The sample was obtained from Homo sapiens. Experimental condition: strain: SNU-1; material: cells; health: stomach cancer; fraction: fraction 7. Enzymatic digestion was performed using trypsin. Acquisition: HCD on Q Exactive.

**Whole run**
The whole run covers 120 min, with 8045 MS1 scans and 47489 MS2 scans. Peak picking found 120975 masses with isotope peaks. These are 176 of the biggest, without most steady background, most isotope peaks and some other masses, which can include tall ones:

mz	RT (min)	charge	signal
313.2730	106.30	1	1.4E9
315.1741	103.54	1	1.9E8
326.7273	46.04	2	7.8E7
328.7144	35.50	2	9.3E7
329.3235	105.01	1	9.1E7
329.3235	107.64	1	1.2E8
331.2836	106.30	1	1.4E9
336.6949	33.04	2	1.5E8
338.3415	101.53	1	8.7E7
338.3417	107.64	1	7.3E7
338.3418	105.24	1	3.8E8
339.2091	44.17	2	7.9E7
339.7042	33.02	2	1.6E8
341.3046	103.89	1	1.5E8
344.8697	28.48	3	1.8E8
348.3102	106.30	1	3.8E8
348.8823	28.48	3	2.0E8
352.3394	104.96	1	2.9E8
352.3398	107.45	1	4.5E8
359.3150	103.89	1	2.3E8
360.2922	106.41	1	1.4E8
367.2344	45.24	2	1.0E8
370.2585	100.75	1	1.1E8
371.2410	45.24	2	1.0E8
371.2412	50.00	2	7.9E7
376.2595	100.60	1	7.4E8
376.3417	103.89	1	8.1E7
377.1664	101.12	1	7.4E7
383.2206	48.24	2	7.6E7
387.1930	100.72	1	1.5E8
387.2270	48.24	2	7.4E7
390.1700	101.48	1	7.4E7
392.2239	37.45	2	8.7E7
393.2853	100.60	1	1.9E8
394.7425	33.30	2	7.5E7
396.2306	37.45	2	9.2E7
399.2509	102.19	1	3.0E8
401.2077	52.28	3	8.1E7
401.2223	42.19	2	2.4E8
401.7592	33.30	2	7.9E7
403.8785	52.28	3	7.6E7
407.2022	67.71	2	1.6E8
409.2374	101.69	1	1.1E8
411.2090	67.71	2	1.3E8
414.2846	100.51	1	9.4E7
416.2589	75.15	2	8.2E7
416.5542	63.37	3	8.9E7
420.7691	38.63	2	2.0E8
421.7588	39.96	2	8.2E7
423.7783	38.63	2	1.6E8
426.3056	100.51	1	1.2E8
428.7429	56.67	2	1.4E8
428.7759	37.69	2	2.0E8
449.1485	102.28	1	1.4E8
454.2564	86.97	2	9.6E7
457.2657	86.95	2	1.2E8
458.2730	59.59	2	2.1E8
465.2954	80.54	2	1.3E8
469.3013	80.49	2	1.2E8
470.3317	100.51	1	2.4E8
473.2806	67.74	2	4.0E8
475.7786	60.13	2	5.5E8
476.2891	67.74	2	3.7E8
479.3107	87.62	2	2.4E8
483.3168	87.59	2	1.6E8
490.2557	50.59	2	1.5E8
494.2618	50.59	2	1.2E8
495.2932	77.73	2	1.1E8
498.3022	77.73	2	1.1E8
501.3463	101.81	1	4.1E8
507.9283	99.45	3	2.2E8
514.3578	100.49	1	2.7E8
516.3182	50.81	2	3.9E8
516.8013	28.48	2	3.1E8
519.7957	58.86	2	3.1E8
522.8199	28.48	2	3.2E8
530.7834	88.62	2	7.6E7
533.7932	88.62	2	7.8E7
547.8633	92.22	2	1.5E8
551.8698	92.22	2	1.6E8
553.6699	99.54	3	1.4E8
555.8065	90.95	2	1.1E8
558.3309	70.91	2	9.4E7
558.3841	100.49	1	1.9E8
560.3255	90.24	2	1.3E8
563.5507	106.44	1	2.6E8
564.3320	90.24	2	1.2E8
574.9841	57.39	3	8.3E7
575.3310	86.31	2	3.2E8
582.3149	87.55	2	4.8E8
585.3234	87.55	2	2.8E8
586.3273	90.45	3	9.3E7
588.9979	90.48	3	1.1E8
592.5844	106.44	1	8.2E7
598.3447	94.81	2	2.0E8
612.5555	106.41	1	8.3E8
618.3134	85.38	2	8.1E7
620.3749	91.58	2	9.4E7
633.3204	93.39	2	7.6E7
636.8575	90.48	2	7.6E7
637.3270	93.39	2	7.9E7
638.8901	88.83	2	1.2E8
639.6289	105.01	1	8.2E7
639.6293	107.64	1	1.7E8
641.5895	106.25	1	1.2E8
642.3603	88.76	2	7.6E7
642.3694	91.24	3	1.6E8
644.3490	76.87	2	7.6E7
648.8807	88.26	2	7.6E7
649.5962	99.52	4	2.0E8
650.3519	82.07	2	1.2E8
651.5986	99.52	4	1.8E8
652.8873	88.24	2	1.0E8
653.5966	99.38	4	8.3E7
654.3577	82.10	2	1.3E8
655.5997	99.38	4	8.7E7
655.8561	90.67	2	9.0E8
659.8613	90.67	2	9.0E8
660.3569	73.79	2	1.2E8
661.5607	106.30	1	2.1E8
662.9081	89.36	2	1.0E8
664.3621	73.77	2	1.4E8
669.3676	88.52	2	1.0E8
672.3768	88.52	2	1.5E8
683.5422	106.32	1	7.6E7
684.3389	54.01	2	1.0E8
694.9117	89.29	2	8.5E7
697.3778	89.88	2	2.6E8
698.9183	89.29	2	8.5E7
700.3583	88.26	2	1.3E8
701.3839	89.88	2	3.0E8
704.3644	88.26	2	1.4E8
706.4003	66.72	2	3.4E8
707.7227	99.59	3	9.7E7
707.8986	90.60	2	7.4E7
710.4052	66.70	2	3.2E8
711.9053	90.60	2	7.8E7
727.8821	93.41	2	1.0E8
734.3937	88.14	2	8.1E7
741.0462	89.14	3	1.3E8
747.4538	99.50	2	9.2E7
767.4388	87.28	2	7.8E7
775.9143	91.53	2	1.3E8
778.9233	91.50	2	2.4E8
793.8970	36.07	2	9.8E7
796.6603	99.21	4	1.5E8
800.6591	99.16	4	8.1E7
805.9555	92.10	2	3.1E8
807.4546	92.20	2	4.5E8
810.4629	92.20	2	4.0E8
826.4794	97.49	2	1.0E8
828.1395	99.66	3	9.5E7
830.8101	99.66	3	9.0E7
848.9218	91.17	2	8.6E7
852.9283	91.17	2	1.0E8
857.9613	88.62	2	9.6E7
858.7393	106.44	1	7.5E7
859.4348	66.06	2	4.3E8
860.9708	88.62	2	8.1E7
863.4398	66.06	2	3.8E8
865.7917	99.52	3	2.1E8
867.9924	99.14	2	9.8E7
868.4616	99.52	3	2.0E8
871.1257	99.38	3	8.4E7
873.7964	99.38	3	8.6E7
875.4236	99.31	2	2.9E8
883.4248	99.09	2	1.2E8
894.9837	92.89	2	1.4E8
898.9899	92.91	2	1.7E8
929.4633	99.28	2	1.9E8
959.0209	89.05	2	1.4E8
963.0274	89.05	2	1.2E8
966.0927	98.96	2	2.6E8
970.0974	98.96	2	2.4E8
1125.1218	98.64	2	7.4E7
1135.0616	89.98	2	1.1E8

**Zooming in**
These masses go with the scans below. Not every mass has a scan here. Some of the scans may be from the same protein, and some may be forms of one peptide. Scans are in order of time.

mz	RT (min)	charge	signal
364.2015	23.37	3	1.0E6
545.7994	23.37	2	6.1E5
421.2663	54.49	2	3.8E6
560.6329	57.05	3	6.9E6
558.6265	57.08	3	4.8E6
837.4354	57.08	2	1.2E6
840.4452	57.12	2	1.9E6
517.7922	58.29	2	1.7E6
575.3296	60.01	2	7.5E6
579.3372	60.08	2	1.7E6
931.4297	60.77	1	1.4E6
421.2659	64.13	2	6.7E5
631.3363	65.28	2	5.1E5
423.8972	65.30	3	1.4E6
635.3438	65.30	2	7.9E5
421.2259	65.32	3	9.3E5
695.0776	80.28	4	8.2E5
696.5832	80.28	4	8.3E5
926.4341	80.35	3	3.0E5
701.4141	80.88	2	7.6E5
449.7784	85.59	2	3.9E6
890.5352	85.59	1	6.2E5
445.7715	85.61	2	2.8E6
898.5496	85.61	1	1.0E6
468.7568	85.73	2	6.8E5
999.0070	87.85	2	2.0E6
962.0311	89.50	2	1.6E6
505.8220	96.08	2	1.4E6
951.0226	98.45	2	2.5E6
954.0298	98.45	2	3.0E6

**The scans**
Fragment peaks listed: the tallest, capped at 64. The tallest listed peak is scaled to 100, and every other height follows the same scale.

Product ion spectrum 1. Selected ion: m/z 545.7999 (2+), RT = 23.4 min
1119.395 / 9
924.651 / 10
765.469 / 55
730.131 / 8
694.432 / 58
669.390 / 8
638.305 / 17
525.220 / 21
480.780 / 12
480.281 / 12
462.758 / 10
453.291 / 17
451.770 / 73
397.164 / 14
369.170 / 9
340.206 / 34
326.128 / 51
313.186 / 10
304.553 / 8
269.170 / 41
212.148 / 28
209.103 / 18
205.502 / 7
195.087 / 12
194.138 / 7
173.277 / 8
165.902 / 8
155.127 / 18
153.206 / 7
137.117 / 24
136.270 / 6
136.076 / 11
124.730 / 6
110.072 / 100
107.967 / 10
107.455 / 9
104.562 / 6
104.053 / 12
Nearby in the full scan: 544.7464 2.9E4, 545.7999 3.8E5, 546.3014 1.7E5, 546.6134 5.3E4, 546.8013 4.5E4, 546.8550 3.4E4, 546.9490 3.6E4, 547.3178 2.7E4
Peptide candidates:
1) MGHAGAIIAGGK[+8.0142] | firm, 99%
Protein: Succinate--CoA ligase [ADP/GDP-forming] subunit alpha, mitochondrial (SUCLG1, P53597)
Matched peaks: y1 155.13; y2 212.15; y3 269.17; y4 340.21; y5 453.29; y8 694.43; y9 765.47; y10²⁺ 451.77; y11²⁺ 480.28; b3 326.13; b4 397.16; b6 525.22; b7 638.31; y1-H2O 137.12; y2-H2O 194.14; a4 369.17; GH internal 195.09; HA internal 209.10; AGAI internal 313.19; M immonium 104.05; H immonium 110.07; y11²⁺ M+1 480.78

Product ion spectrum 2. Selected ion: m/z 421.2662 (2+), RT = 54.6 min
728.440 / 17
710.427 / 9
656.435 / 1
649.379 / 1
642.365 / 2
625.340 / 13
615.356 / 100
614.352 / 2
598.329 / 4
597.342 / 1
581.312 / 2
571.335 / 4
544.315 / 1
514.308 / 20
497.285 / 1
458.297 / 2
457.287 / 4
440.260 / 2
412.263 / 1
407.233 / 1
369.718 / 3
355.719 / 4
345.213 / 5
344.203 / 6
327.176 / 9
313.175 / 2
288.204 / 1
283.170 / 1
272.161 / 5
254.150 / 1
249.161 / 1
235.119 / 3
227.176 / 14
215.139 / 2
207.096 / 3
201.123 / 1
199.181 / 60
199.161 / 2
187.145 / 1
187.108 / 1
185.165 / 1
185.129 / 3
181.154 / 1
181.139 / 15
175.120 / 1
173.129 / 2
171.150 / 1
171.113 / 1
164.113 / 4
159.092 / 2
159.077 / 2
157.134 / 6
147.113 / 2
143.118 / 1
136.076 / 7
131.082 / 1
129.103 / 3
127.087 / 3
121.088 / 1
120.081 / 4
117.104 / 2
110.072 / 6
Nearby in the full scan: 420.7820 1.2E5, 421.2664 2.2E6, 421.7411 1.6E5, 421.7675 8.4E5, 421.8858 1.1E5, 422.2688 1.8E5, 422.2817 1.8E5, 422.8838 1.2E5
Peptide candidates:
1) ILIFSSR[+6.0201] | fair, 80%
Protein: Ribosome biogenesis protein BRX1 homolog (BRIX1, Q8TDN6), if the peptide is right
Matched peaks: y1 181.14; y5 615.36; y6 728.44; b2 227.18; y1-NH3 164.11; y5-H2O 597.34; y5-NH3 598.33; y6-H2O 710.43; y6-H2O²⁺ 355.72; a2 199.18; prec-H2O²⁺ 412.26; F immonium 120.08

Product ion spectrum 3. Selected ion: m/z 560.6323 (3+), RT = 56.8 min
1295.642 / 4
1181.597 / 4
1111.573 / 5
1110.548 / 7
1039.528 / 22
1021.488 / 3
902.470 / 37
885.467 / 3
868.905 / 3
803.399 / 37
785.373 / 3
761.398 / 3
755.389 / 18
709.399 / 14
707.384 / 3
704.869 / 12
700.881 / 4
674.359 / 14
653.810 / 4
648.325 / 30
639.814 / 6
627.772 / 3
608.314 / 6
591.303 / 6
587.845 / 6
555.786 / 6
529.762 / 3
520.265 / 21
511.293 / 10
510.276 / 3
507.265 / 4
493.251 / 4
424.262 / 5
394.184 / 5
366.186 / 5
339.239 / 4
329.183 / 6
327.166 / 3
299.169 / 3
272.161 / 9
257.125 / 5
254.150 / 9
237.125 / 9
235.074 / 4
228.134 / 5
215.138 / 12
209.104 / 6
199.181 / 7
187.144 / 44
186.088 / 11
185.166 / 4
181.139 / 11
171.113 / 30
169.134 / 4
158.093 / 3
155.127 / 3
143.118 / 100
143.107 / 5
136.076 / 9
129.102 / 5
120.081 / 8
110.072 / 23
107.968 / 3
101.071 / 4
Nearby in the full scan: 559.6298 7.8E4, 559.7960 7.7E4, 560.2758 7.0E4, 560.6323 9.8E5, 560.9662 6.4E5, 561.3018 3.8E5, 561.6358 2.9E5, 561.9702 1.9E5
Peptide candidates:
1) GITINAAHVEYSTAAR[+6.0201] | firm, 99%
Protein: Elongation factor Tu, mitochondrial (TUFM, P49411)
Matched peaks: y1 181.14; y4 424.26; y5 511.29; y6 674.36; y7 803.40; y8 902.47; y9 1039.53; y9²⁺ 520.27; y10²⁺ 555.79; y11 1181.60; y11²⁺ 591.30; y12 1295.64; y12²⁺ 648.33; y13²⁺ 704.87; y14²⁺ 755.39; b2 171.11; b3 272.16; y12-NH3²⁺ 639.81; b3-H2O 254.15; b8-NH3 761.40; a2 143.12; NA-CO internal 158.09; NA internal 186.09; IT-CO internal 187.14; AH internal 209.10; IT internal 215.14; IN internal 228.13; NAA internal 257.13; INA internal 299.17; TIN internal 329.18; NAAH internal 394.18; H immonium 110.07; Y immonium 136.08

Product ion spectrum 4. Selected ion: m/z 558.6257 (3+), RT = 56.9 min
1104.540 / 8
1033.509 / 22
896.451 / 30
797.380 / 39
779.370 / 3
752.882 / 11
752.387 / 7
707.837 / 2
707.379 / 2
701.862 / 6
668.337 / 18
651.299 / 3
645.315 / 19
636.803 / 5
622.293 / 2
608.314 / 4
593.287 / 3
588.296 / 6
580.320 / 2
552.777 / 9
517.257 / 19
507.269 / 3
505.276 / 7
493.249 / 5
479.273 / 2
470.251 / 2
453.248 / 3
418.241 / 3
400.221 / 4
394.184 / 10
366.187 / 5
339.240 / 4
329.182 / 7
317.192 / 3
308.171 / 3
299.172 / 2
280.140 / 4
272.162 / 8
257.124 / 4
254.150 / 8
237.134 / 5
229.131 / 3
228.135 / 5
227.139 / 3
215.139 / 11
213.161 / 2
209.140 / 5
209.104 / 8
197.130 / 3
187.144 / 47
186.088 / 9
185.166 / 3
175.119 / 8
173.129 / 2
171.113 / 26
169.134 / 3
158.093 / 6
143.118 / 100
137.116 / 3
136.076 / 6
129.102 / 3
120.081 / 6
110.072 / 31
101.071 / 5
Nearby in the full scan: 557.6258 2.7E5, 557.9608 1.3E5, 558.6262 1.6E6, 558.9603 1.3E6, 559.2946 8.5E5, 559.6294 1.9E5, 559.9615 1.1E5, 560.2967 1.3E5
Against scan 3, this peptide measures about 6.02 Da lighter. Recurring here: scan 3's b2 and b3. Moved by the same mass: that scan's y1 to 175.12, y4 to 418.24, y5 to 505.28, y6 to 668.34, y7 to 797.38.
Peptide candidates:
1) GITINAAHVEYSTAAR | firm, 99%
Protein: Elongation factor Tu, mitochondrial (TUFM, P49411)
Matched peaks: y1 175.12; y3 317.19; y4 418.24; y5 505.28; y6 668.34; y7 797.38; y8 896.45; y9 1033.51; y9²⁺ 517.26; y10 1104.54; y10²⁺ 552.78; y11²⁺ 588.30; y12²⁺ 645.32; y13²⁺ 701.86; y14²⁺ 752.39; b2 171.11; b3 272.16; y1-NH3 158.09; y2-NH3 229.13; y7-H2O 779.37; y12-NH3²⁺ 636.80; b3-H2O 254.15; a2 143.12; NA internal 186.09; IT-CO internal 187.14; IT-H2O internal 197.13; AH internal 209.10; HV-CO internal 209.14; IT internal 215.14; IN internal 228.14; HV internal 237.13; NAA internal 257.12; AAH internal 280.14; INA internal 299.17; AHV internal 308.17; TIN internal 329.18; NAAH internal 394.18; TINA internal 400.22; H immonium 110.07; Y immonium 136.08; y14²⁺ M+1 752.88

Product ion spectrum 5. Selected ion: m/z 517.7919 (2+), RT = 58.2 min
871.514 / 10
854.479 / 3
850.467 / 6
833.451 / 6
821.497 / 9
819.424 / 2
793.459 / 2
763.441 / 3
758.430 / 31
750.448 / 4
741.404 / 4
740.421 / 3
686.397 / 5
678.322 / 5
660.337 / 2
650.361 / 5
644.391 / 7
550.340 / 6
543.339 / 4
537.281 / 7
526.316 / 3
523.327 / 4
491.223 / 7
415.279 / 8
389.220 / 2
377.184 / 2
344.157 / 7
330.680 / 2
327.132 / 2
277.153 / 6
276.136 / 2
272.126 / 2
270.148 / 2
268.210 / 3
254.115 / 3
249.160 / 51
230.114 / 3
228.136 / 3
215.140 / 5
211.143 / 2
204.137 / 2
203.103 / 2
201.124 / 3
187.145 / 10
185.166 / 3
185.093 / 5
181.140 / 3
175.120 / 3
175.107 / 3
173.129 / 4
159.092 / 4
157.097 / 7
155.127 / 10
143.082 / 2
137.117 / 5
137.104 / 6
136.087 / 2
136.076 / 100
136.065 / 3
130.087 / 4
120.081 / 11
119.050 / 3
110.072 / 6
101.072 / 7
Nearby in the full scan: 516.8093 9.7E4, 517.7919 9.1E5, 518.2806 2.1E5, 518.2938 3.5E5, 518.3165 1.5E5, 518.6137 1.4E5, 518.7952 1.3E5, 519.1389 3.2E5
Peptide candidates:
1) YLNTQFIK[+8.0142] | firm, 99%
Protein: Cullin-2 (CUL2, Q13617)
Matched peaks: y1 155.13; y2 268.21; y3 415.28; y4 543.34; y5 644.39; y6 758.43; y7 871.51; b2 277.15; y1-H2O 137.12; y4-NH3 526.32; y6-H2O 740.42; y6-NH3 741.40; y7-NH3 854.48; a2 249.16; LN internal 228.14; TQ internal 230.11; QF internal 276.14; NTQ internal 344.16; TQF internal 377.18; QFI internal 389.22; NTQF internal 491.22; Q immonium 101.07; F immonium 120.08; Y immonium 136.08

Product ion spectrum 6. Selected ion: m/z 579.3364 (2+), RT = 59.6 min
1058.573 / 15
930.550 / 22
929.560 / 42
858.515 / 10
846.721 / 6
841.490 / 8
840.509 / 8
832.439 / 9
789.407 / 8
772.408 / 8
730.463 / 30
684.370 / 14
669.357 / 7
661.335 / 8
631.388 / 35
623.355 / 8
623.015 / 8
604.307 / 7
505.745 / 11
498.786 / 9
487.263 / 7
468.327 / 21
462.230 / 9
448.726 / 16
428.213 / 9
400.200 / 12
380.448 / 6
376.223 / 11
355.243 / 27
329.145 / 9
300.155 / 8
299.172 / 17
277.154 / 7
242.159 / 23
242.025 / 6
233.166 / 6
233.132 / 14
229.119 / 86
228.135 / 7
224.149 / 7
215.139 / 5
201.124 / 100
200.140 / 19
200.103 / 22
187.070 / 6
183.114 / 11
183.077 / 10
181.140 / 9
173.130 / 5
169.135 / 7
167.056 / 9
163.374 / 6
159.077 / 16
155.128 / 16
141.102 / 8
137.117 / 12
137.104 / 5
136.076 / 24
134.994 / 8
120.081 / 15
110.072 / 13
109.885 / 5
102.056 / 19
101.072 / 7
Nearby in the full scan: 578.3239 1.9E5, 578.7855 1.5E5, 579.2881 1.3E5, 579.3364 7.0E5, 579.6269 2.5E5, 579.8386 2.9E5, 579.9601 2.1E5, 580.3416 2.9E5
Peptide candidates:
1) VEAQVYILSK[+8.0142] | firm, 99%
Protein: Elongation factor Tu, mitochondrial (TUFM, P49411)
Matched peaks: y1 155.13; y2 242.16; y3 355.24; y4 468.33; y5 631.39; y6 730.46; y7 858.52; y8 929.56; b2 229.12; b3 300.16; b4 428.21; y1-H2O 137.12; y2-H2O 224.15; y7-H2O 840.51; y7-NH3 841.49; a2 201.12; AQ internal 200.10; QV-CO internal 200.14; QV internal 228.14; YI internal 277.15; AQV internal 299.17; EAQ internal 329.15; VYI internal 376.22; Q immonium 101.07; E immonium 102.06; Y immonium 136.08

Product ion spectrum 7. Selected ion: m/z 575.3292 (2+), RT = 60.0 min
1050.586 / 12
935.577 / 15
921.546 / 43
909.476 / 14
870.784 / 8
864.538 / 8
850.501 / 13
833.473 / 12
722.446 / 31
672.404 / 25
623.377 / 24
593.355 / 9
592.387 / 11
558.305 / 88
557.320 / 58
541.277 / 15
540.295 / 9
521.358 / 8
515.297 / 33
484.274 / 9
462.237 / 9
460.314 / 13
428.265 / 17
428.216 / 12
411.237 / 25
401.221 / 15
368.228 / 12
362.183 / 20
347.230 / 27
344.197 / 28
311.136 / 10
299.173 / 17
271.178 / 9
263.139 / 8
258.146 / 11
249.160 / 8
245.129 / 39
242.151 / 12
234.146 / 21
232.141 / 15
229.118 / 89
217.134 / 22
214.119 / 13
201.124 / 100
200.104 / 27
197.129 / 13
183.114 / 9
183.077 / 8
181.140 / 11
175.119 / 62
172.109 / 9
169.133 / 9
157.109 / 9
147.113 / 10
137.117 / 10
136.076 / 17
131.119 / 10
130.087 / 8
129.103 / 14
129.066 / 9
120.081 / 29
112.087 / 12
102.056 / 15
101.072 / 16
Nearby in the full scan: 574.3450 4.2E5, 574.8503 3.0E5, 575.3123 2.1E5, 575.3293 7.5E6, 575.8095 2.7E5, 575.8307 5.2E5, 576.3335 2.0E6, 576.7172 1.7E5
Compared with scan 6, this peptide measures about 8.01 Da lighter. The peaks in common include that scan's b2 and b4. Moved by the same mass: that scan's y1 to 147.11, y2 to 234.15, y3 to 347.23, y4 to 460.31, y5 to 623.38.
Peptide candidates:
1) VEAQVYILSK | firm, 99%
Protein: Elongation factor Tu, mitochondrial (TUFM, P49411)
Matched peaks: y1 147.11; y2 234.15; y3 347.23; y4 460.31; y5 623.38; y6 722.45; y7 850.50; y8 921.55; y9 1050.59; b2 229.12; b4 428.22; y1-H2O 129.10; y1-NH3 130.09; y7-NH3 833.47; a2 201.12; AQV internal 299.17; AQVY internal 462.24; Q immonium 101.07; E immonium 102.06; Y immonium 136.08

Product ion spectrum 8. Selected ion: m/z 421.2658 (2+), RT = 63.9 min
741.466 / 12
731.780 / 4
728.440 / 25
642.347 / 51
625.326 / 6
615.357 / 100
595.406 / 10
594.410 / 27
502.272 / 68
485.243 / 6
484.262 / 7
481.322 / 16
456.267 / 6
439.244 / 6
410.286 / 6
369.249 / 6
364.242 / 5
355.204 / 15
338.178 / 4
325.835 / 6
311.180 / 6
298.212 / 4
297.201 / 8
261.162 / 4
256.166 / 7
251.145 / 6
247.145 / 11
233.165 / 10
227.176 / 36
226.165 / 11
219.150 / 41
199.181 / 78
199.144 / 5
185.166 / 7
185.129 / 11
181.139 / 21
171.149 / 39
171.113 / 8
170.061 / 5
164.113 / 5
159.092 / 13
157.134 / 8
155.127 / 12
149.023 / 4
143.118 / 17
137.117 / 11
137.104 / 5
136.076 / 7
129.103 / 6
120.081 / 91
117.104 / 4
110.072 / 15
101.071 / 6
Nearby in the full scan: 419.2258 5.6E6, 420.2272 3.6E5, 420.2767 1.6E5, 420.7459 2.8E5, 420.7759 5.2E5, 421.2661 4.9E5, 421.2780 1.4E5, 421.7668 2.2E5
Peptide candidates:
1) ILIFSSR[+6.0201] | firm, 99%
Protein: Ribosome biogenesis protein BRX1 homolog (BRIX1, Q8TDN6)
Matched peaks: y1 181.14; y3 355.20; y4 502.27; y5 615.36; y6 728.44; b2 227.18; y1-NH3 164.11; y2-NH3 251.15; y3-NH3 338.18; y4-H2O 484.26; y4-NH3 485.24; a2 199.18; IF-CO internal 233.17; IF internal 261.16; F immonium 120.08

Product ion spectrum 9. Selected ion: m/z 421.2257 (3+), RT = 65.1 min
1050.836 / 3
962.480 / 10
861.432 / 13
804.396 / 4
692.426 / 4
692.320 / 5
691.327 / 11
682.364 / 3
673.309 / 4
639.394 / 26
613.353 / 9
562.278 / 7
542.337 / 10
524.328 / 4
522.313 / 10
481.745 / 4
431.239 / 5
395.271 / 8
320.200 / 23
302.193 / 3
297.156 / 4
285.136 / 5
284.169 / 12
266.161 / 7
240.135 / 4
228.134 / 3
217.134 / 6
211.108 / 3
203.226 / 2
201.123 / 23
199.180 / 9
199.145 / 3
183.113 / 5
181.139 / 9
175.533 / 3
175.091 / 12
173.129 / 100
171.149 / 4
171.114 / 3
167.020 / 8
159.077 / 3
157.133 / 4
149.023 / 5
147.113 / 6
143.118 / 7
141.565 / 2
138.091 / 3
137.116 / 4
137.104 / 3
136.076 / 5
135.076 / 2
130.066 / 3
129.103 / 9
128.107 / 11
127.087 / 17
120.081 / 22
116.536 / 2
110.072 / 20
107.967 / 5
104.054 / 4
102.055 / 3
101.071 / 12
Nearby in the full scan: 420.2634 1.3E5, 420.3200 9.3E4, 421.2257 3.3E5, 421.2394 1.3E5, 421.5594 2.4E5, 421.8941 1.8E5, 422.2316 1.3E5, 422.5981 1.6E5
Peptide candidates:
1) TVVTGIEMFHK | firm, 99%
Protein: Elongation factor Tu, mitochondrial (TUFM, P49411)
Matched peaks: y1 147.11; y2 284.17; y3 431.24; y4 562.28; y5 691.33; y6 804.40; y7 861.43; y8 962.48; y8²⁺ 481.75; b2 201.12; y1-H2O 129.10; y2-H2O 266.16; y5-H2O 673.31; b2-H2O 183.11; b7-H2O 682.36; a2 173.13; GI-CO internal 143.12; TG internal 159.08; GI internal 171.11; VV-CO internal 171.15; VV internal 199.15; FH internal 285.14; E immonium 102.06; M immonium 104.05; H immonium 110.07; F immonium 120.08

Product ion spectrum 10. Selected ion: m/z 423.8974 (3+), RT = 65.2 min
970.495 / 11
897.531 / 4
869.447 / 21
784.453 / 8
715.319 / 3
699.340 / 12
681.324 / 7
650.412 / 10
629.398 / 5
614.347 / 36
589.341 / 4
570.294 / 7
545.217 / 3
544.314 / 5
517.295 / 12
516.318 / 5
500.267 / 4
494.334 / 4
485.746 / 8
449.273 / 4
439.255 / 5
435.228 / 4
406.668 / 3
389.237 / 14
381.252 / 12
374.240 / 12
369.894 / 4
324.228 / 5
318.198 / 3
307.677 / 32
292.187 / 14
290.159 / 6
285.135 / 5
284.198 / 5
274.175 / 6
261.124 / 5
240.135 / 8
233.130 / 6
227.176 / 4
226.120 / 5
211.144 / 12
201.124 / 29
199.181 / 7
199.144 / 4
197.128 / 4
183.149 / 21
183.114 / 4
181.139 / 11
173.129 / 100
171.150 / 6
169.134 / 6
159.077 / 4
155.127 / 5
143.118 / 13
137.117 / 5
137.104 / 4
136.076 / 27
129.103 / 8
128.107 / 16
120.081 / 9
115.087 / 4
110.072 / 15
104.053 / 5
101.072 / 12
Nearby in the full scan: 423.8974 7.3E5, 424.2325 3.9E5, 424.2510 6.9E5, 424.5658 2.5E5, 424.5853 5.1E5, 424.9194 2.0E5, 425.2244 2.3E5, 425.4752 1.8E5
Against scan 9, this peptide measures about 8.02 Da heavier. Shared peaks include that scan's b2. Shifted by that mass: that scan's y1 to 155.13, y2 to 292.19, y3 to 439.26, y4 to 570.29, y5 to 699.34.
Peptide candidates:
1) TVVTGIEMFHK[+8.0142] | firm, 99%
Protein: Elongation factor Tu, mitochondrial (TUFM, P49411)
Matched peaks: y1 155.13; y2 292.19; y3 439.26; y4 570.29; y5 699.34; y7 869.45; y7²⁺ 435.23; y8 970.50; y8²⁺ 485.75; b2 201.12; y1-H2O 137.12; y2-H2O 274.18; y5-H2O 681.32; b2-H2O 183.11; a2 173.13; EMFH internal 545.22; M immonium 104.05; H immonium 110.07; F immonium 120.08

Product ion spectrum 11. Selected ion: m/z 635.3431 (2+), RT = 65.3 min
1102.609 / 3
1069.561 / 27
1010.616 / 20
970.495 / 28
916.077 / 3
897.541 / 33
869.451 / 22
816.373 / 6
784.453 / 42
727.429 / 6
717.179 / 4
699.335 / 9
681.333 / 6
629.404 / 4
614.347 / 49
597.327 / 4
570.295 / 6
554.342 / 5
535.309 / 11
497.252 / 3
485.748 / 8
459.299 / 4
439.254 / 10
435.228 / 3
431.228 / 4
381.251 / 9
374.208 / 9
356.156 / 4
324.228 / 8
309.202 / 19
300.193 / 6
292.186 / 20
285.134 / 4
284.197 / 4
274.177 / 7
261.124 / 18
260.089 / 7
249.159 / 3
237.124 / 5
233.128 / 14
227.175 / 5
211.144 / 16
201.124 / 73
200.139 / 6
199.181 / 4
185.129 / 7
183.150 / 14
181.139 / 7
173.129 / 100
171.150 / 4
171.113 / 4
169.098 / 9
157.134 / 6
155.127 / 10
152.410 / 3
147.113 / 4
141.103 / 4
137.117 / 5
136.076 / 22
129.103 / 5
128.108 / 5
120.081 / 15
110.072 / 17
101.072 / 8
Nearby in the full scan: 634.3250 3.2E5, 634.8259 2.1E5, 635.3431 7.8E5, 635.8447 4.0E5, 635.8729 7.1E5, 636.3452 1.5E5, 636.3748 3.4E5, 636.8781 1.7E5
Same neutral mass as scan 10, at another charge and at about the same time. Recurring here: scan 10's y2, y3, y4, y5, y7, y7²⁺, y8 and y8²⁺.
Peptide candidates:
1) TVVTGIEMFHK[+8.0142] | firm, 99%
Protein: Elongation factor Tu, mitochondrial (TUFM, P49411)
Matched peaks: y1 155.13; y2 292.19; y3 439.25; y4 570.30; y5 699.34; y7 869.45; y7²⁺ 435.23; y8 970.50; y8²⁺ 485.75; y9 1069.56; b2 201.12; b3 300.19; y1-H2O 137.12; y2-H2O 274.18; y5-H2O 681.33; a2 173.13; GI internal 171.11; FH internal 285.13; H immonium 110.07; F immonium 120.08

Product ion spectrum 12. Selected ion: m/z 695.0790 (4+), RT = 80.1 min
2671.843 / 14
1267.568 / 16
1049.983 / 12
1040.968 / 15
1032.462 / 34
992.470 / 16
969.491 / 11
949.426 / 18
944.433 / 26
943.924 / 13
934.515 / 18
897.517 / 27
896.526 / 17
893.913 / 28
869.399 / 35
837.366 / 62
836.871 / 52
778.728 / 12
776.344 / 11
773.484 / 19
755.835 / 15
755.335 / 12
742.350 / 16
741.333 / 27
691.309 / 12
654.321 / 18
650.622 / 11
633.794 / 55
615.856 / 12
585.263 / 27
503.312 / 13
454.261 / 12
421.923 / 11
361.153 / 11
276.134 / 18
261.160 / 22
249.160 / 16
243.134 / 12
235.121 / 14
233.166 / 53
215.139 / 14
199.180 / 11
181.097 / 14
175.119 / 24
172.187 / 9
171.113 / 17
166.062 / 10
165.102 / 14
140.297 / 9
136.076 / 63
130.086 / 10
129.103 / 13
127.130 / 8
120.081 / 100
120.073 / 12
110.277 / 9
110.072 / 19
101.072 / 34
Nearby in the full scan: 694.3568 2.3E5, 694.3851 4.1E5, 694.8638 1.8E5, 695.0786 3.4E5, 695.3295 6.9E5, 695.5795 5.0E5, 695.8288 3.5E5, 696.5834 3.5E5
Peptide candidates:
1) IFQGSFGGPTLYENPHYQSPNMHR | firm, 99%
Protein: Ribosome biogenesis protein BRX1 homolog (BRIX1, Q8TDN6)
Matched peaks: y1 175.12; y5 654.32; y6 741.33; y7 869.40; y8 1032.46; y9²⁺ 585.26; y10²⁺ 633.79; y12²⁺ 755.34; y13²⁺ 836.87; y15²⁺ 943.92; b2 261.16; b10 992.47; y18-NH3²⁺ 1040.97; a2 233.17; TL internal 215.14; FQ internal 276.13; Q immonium 101.07; H immonium 110.07; F immonium 120.08; Y immonium 136.08; y12²⁺ M+1 755.84; y13²⁺ M+1 837.37; y15²⁺ M+1 944.43

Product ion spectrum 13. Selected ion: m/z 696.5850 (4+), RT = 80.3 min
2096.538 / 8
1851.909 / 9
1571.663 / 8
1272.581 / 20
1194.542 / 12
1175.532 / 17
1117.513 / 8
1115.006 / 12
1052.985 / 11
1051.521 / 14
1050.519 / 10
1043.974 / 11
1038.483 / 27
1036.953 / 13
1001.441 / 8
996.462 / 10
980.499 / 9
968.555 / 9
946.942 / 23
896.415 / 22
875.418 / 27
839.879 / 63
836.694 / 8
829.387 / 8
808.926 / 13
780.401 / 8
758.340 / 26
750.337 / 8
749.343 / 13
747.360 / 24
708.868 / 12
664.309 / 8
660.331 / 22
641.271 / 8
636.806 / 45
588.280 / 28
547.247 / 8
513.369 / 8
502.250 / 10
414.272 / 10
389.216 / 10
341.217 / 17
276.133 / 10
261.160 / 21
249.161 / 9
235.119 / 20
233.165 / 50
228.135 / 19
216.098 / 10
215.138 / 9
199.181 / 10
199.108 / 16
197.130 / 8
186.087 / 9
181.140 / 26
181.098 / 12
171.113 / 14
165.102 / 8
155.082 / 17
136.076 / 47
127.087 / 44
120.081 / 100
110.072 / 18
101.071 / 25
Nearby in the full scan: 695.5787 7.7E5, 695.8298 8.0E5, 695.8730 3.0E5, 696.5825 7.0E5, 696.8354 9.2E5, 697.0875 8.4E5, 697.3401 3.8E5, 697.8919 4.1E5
Relative to scan 12, this peptide measures about 6.02 Da heavier. Recurring here: scan 12's b2. Moved by the same mass: scan 12's y1 to 181.14, y5 to 660.33, y6 to 747.36, y7 to 875.42, y8 to 1038.48.
Peptide candidates:
1) IFQGSFGGPTLYENPHYQSPNMHR[+6.0201] | firm, 99%
Protein: Ribosome biogenesis protein BRX1 homolog (BRIX1, Q8TDN6)
Matched peaks: y1 181.14; y5 660.33; y6 747.36; y7 875.42; y8 1038.48; y9 1175.53; y9²⁺ 588.28; y10 1272.58; y10²⁺ 636.81; y12²⁺ 758.34; y13²⁺ 839.88; y14²⁺ 896.42; y15²⁺ 946.94; b2 261.16; b3 389.22; y12-H2O²⁺ 749.34; y18-NH3²⁺ 1043.97; y19-NH3²⁺ 1117.51; a2 233.17; GP-CO internal 127.09; GP internal 155.08; PT-CO internal 171.11; PT-H2O internal 181.10; QG internal 186.09; TL-H2O internal 197.13; PT internal 199.11; TL internal 215.14; QS internal 216.10; PH internal 235.12; FQ internal 276.13; Q immonium 101.07; H immonium 110.07; F immonium 120.08; Y immonium 136.08

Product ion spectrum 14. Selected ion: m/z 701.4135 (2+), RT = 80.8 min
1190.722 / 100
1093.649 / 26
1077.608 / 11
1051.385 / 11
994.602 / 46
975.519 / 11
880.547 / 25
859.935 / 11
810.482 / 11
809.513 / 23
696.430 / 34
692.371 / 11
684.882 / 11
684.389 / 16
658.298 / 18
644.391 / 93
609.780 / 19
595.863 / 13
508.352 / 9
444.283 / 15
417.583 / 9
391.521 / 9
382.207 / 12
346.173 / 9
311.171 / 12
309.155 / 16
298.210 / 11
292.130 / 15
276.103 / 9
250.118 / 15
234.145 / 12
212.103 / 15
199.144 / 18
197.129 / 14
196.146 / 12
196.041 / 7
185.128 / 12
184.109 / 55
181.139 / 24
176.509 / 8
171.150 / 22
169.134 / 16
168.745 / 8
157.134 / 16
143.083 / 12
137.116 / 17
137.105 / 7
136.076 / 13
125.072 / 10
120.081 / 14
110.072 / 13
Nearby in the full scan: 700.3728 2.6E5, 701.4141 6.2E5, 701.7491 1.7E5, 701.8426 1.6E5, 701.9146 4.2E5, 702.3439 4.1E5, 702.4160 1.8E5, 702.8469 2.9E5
Peptide candidates:
1) NPPVNAISTTLLR[+6.0201] | firm, 99%
Protein: Peroxisomal bifunctional enzyme (EHHADH, Q08426)
Matched peaks: y1 181.14; y4 508.35; y6 696.43; y7 809.51; y8 880.55; y9 994.60; y10 1093.65; y11 1190.72; y11²⁺ 595.86; y12²⁺ 644.39; b2 212.10; b3 309.16; b3-NH3 292.13; a2 184.11; AI-CO internal 157.13; PV-CO internal 169.13; AI internal 185.13; PV internal 197.13; PVN internal 311.17; PVNA internal 382.21

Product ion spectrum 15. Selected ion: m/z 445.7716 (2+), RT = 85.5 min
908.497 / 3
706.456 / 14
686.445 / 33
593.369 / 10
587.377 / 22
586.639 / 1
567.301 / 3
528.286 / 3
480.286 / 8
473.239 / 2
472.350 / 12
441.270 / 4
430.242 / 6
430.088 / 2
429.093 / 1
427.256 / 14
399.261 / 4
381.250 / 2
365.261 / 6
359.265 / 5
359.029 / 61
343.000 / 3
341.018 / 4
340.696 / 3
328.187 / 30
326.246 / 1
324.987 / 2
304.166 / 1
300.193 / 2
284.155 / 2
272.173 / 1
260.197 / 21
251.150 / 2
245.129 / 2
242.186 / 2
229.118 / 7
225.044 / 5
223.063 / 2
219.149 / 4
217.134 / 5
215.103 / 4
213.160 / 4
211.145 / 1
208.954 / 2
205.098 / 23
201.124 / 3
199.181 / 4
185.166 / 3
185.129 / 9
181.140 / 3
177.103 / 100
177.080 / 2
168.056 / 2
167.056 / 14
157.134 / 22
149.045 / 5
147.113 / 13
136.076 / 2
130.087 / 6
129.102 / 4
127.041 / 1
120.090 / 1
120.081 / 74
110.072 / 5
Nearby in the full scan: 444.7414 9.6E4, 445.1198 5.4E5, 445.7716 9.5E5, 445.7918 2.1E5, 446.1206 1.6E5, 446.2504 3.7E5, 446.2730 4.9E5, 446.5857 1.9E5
Peptide candidates:
1) GFVDLVIK | firm, 99%
Protein: NADH-cytochrome b5 reductase 3 (CYB5R3, P00387)
Matched peaks: y1 147.11; y2 260.20; y3 359.27; y4 472.35; y5 587.38; y6 686.45; b2 205.10; b3 304.17; y1-H2O 129.10; y1-NH3 130.09; y2-H2O 242.19; a2 177.10; LV-CO internal 185.17; DL-CO internal 201.12; LV internal 213.16; VD internal 215.10; DL internal 229.12; LVI internal 326.25; VDL internal 328.19; VDLV internal 427.26; DLVI internal 441.27; F immonium 120.08

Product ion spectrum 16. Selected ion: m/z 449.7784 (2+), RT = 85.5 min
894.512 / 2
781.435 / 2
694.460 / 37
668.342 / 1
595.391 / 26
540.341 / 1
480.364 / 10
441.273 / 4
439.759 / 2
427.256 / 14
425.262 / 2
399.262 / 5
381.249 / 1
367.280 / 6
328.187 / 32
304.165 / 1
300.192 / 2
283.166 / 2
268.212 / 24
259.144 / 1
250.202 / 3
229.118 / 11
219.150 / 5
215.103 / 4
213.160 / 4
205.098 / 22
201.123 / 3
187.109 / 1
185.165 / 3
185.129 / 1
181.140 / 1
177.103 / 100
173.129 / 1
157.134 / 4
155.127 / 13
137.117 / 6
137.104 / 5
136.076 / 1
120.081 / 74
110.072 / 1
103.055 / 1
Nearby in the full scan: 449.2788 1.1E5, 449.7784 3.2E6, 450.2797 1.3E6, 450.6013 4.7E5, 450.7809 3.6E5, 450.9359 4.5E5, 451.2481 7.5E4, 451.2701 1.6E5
Against scan 15, the neutral mass is about 8.01 Da heavier. The peaks in common include that scan's b2 and b3. Moved by the same mass: scan 15's y1 to 155.13, y2 to 268.21, y3 to 367.28, y4 to 480.36, y5 to 595.39.
Peptide candidates:
1) GFVDLVIK[+8.0142] | firm, 99%
Protein: NADH-cytochrome b5 reductase 3 (CYB5R3, P00387)
Matched peaks: y1 155.13; y2 268.21; y3 367.28; y4 480.36; y5 595.39; y6 694.46; b2 205.10; b3 304.17; y1-H2O 137.12; y2-H2O 250.20; a2 177.10; LV-CO internal 185.17; VD-CO internal 187.11; DL-CO internal 201.12; LV internal 213.16; VD internal 215.10; DL internal 229.12; VDL internal 328.19; VDLV internal 427.26; DLVI internal 441.27; F immonium 120.08

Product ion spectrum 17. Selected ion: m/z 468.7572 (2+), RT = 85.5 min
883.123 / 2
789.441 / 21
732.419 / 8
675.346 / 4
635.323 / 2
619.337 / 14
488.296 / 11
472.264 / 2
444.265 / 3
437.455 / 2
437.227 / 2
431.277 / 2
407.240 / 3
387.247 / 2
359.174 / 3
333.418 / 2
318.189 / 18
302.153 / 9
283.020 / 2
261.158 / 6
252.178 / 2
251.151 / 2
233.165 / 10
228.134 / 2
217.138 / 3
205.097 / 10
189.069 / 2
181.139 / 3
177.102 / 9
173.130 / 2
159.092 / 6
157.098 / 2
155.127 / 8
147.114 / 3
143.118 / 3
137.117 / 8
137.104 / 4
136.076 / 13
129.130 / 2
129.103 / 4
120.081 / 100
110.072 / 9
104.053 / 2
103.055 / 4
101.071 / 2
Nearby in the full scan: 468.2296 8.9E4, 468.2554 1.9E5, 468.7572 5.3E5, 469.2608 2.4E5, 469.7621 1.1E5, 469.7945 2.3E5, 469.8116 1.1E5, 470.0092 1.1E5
Peptide candidates:
1) FGIMGLYK[+8.0142] | firm, 99%
Protein: Peroxisomal membrane protein PMP34 (SLC25A17, O43808)
Matched peaks: y1 155.13; y2 318.19; y3 431.28; y4 488.30; y6 732.42; y7 789.44; b2 205.10; y1-H2O 137.12; a2 177.10; MG internal 189.07; GIM internal 302.15; GIMG internal 359.17; M immonium 104.05; F immonium 120.08; Y immonium 136.08

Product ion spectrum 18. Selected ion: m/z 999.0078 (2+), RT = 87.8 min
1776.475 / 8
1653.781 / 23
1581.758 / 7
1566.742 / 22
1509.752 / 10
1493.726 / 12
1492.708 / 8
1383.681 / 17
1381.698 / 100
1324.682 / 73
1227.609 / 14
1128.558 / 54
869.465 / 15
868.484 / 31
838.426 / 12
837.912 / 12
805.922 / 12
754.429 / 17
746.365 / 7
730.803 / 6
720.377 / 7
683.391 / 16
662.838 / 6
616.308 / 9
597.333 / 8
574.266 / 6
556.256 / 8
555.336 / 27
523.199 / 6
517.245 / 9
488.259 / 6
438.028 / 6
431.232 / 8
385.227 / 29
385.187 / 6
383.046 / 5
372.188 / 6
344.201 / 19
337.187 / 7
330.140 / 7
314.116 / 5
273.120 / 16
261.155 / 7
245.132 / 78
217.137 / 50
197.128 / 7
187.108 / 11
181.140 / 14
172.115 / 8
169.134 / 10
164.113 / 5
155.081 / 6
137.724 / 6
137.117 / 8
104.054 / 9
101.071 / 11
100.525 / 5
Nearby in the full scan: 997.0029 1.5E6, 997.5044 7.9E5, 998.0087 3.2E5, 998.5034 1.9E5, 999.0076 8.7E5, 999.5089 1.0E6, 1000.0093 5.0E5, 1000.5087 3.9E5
Peptide candidates:
1) MLVSGQGPVMENAQGLGFR[+6.0201] | firm, 99%
Protein: Haloacid dehalogenase-like hydrolase domain-containing 5 (HDHD5, Q9BXW7)
Matched peaks: y1 181.14; y3 385.23; y5 555.34; y6 683.39; y7 754.43; y8 868.48; y10 1128.56; y11 1227.61; y12 1324.68; y12²⁺ 662.84; y13 1381.70; y14 1509.75; y16 1653.78; b2 245.13; b3 344.20; b4 431.23; b5 488.26; b6 616.31; b9 869.47; y1-NH3 164.11; y14-NH3 1492.71; y14-H2O²⁺ 746.37; a2 217.14; GP internal 155.08; PV-CO internal 169.13; VS internal 187.11; PV internal 197.13; SGQ internal 273.12; SGQG internal 330.14; VSGQ internal 372.19; Q immonium 101.07; M immonium 104.05

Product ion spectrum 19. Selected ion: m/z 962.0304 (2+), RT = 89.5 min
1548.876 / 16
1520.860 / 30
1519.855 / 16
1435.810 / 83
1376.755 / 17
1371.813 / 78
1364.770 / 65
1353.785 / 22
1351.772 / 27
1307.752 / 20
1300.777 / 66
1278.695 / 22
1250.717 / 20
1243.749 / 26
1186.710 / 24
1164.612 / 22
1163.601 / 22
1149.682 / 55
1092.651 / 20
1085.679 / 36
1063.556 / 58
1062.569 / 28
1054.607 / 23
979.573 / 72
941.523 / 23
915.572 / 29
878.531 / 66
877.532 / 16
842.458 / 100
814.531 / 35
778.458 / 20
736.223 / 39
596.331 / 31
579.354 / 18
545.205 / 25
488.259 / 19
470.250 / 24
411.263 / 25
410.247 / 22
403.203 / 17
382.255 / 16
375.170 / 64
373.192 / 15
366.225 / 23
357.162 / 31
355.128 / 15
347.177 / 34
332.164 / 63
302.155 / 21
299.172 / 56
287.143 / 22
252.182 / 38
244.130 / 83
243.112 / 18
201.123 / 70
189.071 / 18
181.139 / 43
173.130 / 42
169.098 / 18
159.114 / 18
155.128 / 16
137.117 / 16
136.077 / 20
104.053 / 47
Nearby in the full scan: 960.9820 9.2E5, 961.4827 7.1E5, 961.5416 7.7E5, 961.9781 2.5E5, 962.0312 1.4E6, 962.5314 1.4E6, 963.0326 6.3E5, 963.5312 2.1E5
Peptide candidates:
1) SVGMIAGGTGITPM[+15.9949]LQVIR[+6.0201] | firm, 99%
Protein: NADH-cytochrome b5 reductase 3 (CYB5R3, P00387)
Matched peaks: y1 181.14; y7 878.53; y8 979.57; y9 1092.65; y10 1149.68; y11 1250.72; y12 1307.75; y13 1364.77; y14 1435.81; y15 1548.88; b3 244.13; b4 375.17; b5 488.26; y7-CH4SO 814.53; y8-CH4SO 915.57; y10-CH4SO 1085.68; y12-CH4SO 1243.75; y13-CH4SO 1300.78; y14-CH4SO 1371.81; b2-H2O 169.10; b4-H2O 357.16; b5-H2O 470.25; a2 159.11; a4 347.18; IAGG internal 299.17; GMI internal 302.16; GMIA internal 373.19; M immonium 104.05

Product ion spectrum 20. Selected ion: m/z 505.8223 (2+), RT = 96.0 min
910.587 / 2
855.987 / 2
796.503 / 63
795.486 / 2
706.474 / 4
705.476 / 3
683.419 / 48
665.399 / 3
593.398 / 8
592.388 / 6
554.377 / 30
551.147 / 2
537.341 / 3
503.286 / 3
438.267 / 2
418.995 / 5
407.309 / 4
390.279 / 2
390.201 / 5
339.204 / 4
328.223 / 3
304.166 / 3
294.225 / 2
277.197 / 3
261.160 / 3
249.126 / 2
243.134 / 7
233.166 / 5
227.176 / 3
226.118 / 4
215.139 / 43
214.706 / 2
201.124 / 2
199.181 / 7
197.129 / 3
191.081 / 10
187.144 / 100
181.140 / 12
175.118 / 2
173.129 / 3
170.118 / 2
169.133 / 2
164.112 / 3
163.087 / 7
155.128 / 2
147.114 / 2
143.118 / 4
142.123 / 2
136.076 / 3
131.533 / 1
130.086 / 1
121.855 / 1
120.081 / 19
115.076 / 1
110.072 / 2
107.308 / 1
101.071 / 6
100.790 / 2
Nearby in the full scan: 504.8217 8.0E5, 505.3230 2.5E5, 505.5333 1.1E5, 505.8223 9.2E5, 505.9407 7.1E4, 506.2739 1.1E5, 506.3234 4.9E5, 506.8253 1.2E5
Peptide candidates:
1) TLIEFLLR[+6.0201] | firm, 99%
Protein: Cytosol aminopeptidase (LAP3, P28838)
Matched peaks: y1 181.14; y2 294.23; y3 407.31; y4 554.38; y5 683.42; y6 796.50; b2 215.14; b3 328.22; y1-NH3 164.11; y2-NH3 277.20; y3-NH3 390.28; b2-H2O 197.13; a2 187.14; LI-CO internal 199.18; LI internal 227.18; FL-CO internal 233.17; IE internal 243.13; FL internal 261.16; IEF internal 390.20; LIEF internal 503.29; F immonium 120.08

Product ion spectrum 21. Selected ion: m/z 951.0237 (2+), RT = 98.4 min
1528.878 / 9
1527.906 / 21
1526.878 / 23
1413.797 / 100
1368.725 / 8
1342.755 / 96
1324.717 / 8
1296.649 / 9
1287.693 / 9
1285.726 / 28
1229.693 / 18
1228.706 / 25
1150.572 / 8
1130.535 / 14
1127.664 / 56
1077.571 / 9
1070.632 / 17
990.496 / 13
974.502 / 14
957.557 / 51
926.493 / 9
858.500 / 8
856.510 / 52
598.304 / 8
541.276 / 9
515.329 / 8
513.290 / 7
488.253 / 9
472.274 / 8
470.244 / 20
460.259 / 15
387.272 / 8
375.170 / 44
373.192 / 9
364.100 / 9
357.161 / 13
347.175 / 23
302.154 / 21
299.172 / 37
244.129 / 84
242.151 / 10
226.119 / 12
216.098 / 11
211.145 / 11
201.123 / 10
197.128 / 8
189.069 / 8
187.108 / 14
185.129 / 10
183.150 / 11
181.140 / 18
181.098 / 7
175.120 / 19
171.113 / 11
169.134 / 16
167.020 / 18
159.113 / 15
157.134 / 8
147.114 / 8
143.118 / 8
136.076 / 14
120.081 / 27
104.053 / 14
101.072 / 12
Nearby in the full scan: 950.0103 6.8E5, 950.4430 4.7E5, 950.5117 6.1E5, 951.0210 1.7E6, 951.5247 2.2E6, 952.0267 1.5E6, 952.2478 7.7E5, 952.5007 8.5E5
Compared with scan 19, this peptide measures about 22.01 Da lighter. The peaks in common include scan 19's b3, b4 and b5. Shifted by that mass: that scan's y7 to 856.51, y8 to 957.56, y9 to 1070.63, y10 to 1127.66, y11 to 1228.71.
Peptide candidates:
1) SVGMIAGGTGITPMLQVIR | firm, 99%
Protein: NADH-cytochrome b5 reductase 3 (CYB5R3, P00387)
Matched peaks: y1 175.12; y3 387.27; y4 515.33; y7 856.51; y8 957.56; y9 1070.63; y10 1127.66; y11 1228.71; y12 1285.73; y13 1342.76; y14 1413.80; y15 1526.88; b2 187.11; b3 244.13; b4 375.17; b5 488.25; b3-H2O 226.12; b4-H2O 357.16; b5-H2O 470.24; b6-H2O 541.28; b7-H2O 598.30; a2 159.11; a4 347.18; a5 460.26; GI-CO internal 143.12; IA-CO internal 157.13; GI internal 171.11; IA internal 185.13; GM internal 189.07; GGT internal 216.10; LQ internal 242.15; IAGG internal 299.17; GMI internal 302.15; MLQ internal 373.19; Q immonium 101.07; M immonium 104.05

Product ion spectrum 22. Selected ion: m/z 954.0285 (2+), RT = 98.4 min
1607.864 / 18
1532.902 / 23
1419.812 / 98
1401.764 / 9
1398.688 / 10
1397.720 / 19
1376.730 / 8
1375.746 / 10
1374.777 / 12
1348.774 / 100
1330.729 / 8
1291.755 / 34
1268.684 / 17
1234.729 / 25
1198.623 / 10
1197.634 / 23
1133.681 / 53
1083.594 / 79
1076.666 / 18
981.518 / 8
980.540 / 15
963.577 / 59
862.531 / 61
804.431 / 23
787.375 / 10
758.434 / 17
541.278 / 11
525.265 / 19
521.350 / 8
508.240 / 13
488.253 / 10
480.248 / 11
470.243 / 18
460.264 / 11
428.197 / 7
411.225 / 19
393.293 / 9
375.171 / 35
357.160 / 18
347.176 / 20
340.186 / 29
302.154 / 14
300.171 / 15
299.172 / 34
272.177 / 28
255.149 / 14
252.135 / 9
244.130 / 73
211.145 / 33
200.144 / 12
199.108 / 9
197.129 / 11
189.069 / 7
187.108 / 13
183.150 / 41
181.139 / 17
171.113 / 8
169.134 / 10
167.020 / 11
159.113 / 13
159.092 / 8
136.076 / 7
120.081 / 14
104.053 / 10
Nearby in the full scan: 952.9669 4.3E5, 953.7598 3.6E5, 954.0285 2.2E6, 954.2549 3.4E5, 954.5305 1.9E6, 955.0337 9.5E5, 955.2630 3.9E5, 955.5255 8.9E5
Against scan 21, this peptide measures about 6.01 Da heavier. Shared peaks include that scan's b2, b3, b4 and b5. Moved by the same mass: that scan's y4 to 521.35, y7 to 862.53, y8 to 963.58, y9 to 1076.67, y10 to 1133.68.
Peptide candidates:
1) SVGMIAGGTGITPMLQVIR[+6.0201] | firm, 99%
Protein: NADH-cytochrome b5 reductase 3 (CYB5R3, P00387)
Matched peaks: y1 181.14; y3 393.29; y4 521.35; y7 862.53; y8 963.58; y9 1076.67; y10 1133.68; y11 1234.73; y12 1291.76; y13 1348.77; y14 1419.81; y15 1532.90; b2 187.11; b3 244.13; b4 375.17; b5 488.25; y15-NH3²⁺ 758.43; b4-H2O 357.16; b5-H2O 470.24; b6-H2O 541.28; a2 159.11; a4 347.18; GI internal 171.11; GM internal 189.07; TP internal 199.11; IAGG internal 299.17; GMI internal 302.15; M immonium 104.05

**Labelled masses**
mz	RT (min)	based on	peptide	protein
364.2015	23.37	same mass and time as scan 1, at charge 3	MGHAGAIIAGGK[+8.0142]	SUCLG1
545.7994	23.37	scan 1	MGHAGAIIAGGK[+8.0142]	SUCLG1
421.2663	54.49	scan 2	ILIFSSR[+6.0201] (uncertain)	BRIX1, if the peptide is right
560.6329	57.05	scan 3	GITINAAHVEYSTAAR[+6.0201]	TUFM
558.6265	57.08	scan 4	GITINAAHVEYSTAAR	TUFM
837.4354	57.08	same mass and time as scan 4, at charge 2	GITINAAHVEYSTAAR	TUFM
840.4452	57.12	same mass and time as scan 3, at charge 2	GITINAAHVEYSTAAR[+6.0201]	TUFM
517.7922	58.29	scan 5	YLNTQFIK[+8.0142]	CUL2
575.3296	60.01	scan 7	VEAQVYILSK	TUFM
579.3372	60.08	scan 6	VEAQVYILSK[+8.0142]	TUFM
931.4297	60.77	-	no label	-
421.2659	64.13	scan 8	ILIFSSR[+6.0201]	BRIX1
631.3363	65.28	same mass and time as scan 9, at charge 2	TVVTGIEMFHK	TUFM
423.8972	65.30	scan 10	TVVTGIEMFHK[+8.0142]	TUFM
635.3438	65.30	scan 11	TVVTGIEMFHK[+8.0142]	TUFM
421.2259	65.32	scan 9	TVVTGIEMFHK	TUFM
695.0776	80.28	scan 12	IFQGSFGGPTLYENPHYQSPNMHR	BRIX1
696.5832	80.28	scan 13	IFQGSFGGPTLYENPHYQSPNMHR[+6.0201]	BRIX1
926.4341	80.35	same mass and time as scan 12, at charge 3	IFQGSFGGPTLYENPHYQSPNMHR	BRIX1
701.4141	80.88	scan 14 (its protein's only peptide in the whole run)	NPPVNAISTTLLR[+6.0201]	EHHADH (rests on one peptide)
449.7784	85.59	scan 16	GFVDLVIK[+8.0142]	CYB5R3
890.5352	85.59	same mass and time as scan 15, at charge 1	GFVDLVIK	CYB5R3
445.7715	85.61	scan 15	GFVDLVIK	CYB5R3
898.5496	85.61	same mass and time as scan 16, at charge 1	GFVDLVIK[+8.0142]	CYB5R3
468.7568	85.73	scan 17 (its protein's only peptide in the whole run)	FGIMGLYK[+8.0142]	SLC25A17 (rests on one peptide)
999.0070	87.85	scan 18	MLVSGQGPVMENAQGLGFR[+6.0201]	HDHD5
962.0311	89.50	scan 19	SVGMIAGGTGITPM[+15.9949]LQVIR[+6.0201]	CYB5R3
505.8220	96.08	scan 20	TLIEFLLR[+6.0201]	LAP3
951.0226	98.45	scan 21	SVGMIAGGTGITPMLQVIR	CYB5R3
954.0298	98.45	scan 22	SVGMIAGGTGITPMLQVIR[+6.0201]	CYB5R3

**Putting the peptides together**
- Scans 3, 4, 6, 7, 9, 10 and 11: 3 peptides of Elongation factor Tu, mitochondrial (TUFM, P49411). These scans cover residues 108-123, 304-314 and 355-364 of its 455 residues.
- Scans 8, 12 and 13: 2 peptides of Ribosome biogenesis protein BRX1 homolog (BRIX1, Q8TDN6). These scans cover residues 62-68 and 243-266 of its 353 residues. Scan 2 may belong here too.
- Scans 15, 16, 19, 21 and 22: 2 peptides of NADH-cytochrome b5 reductase 3 (CYB5R3, P00387). These scans cover residues 104-111 and 174-192 of its 301 residues.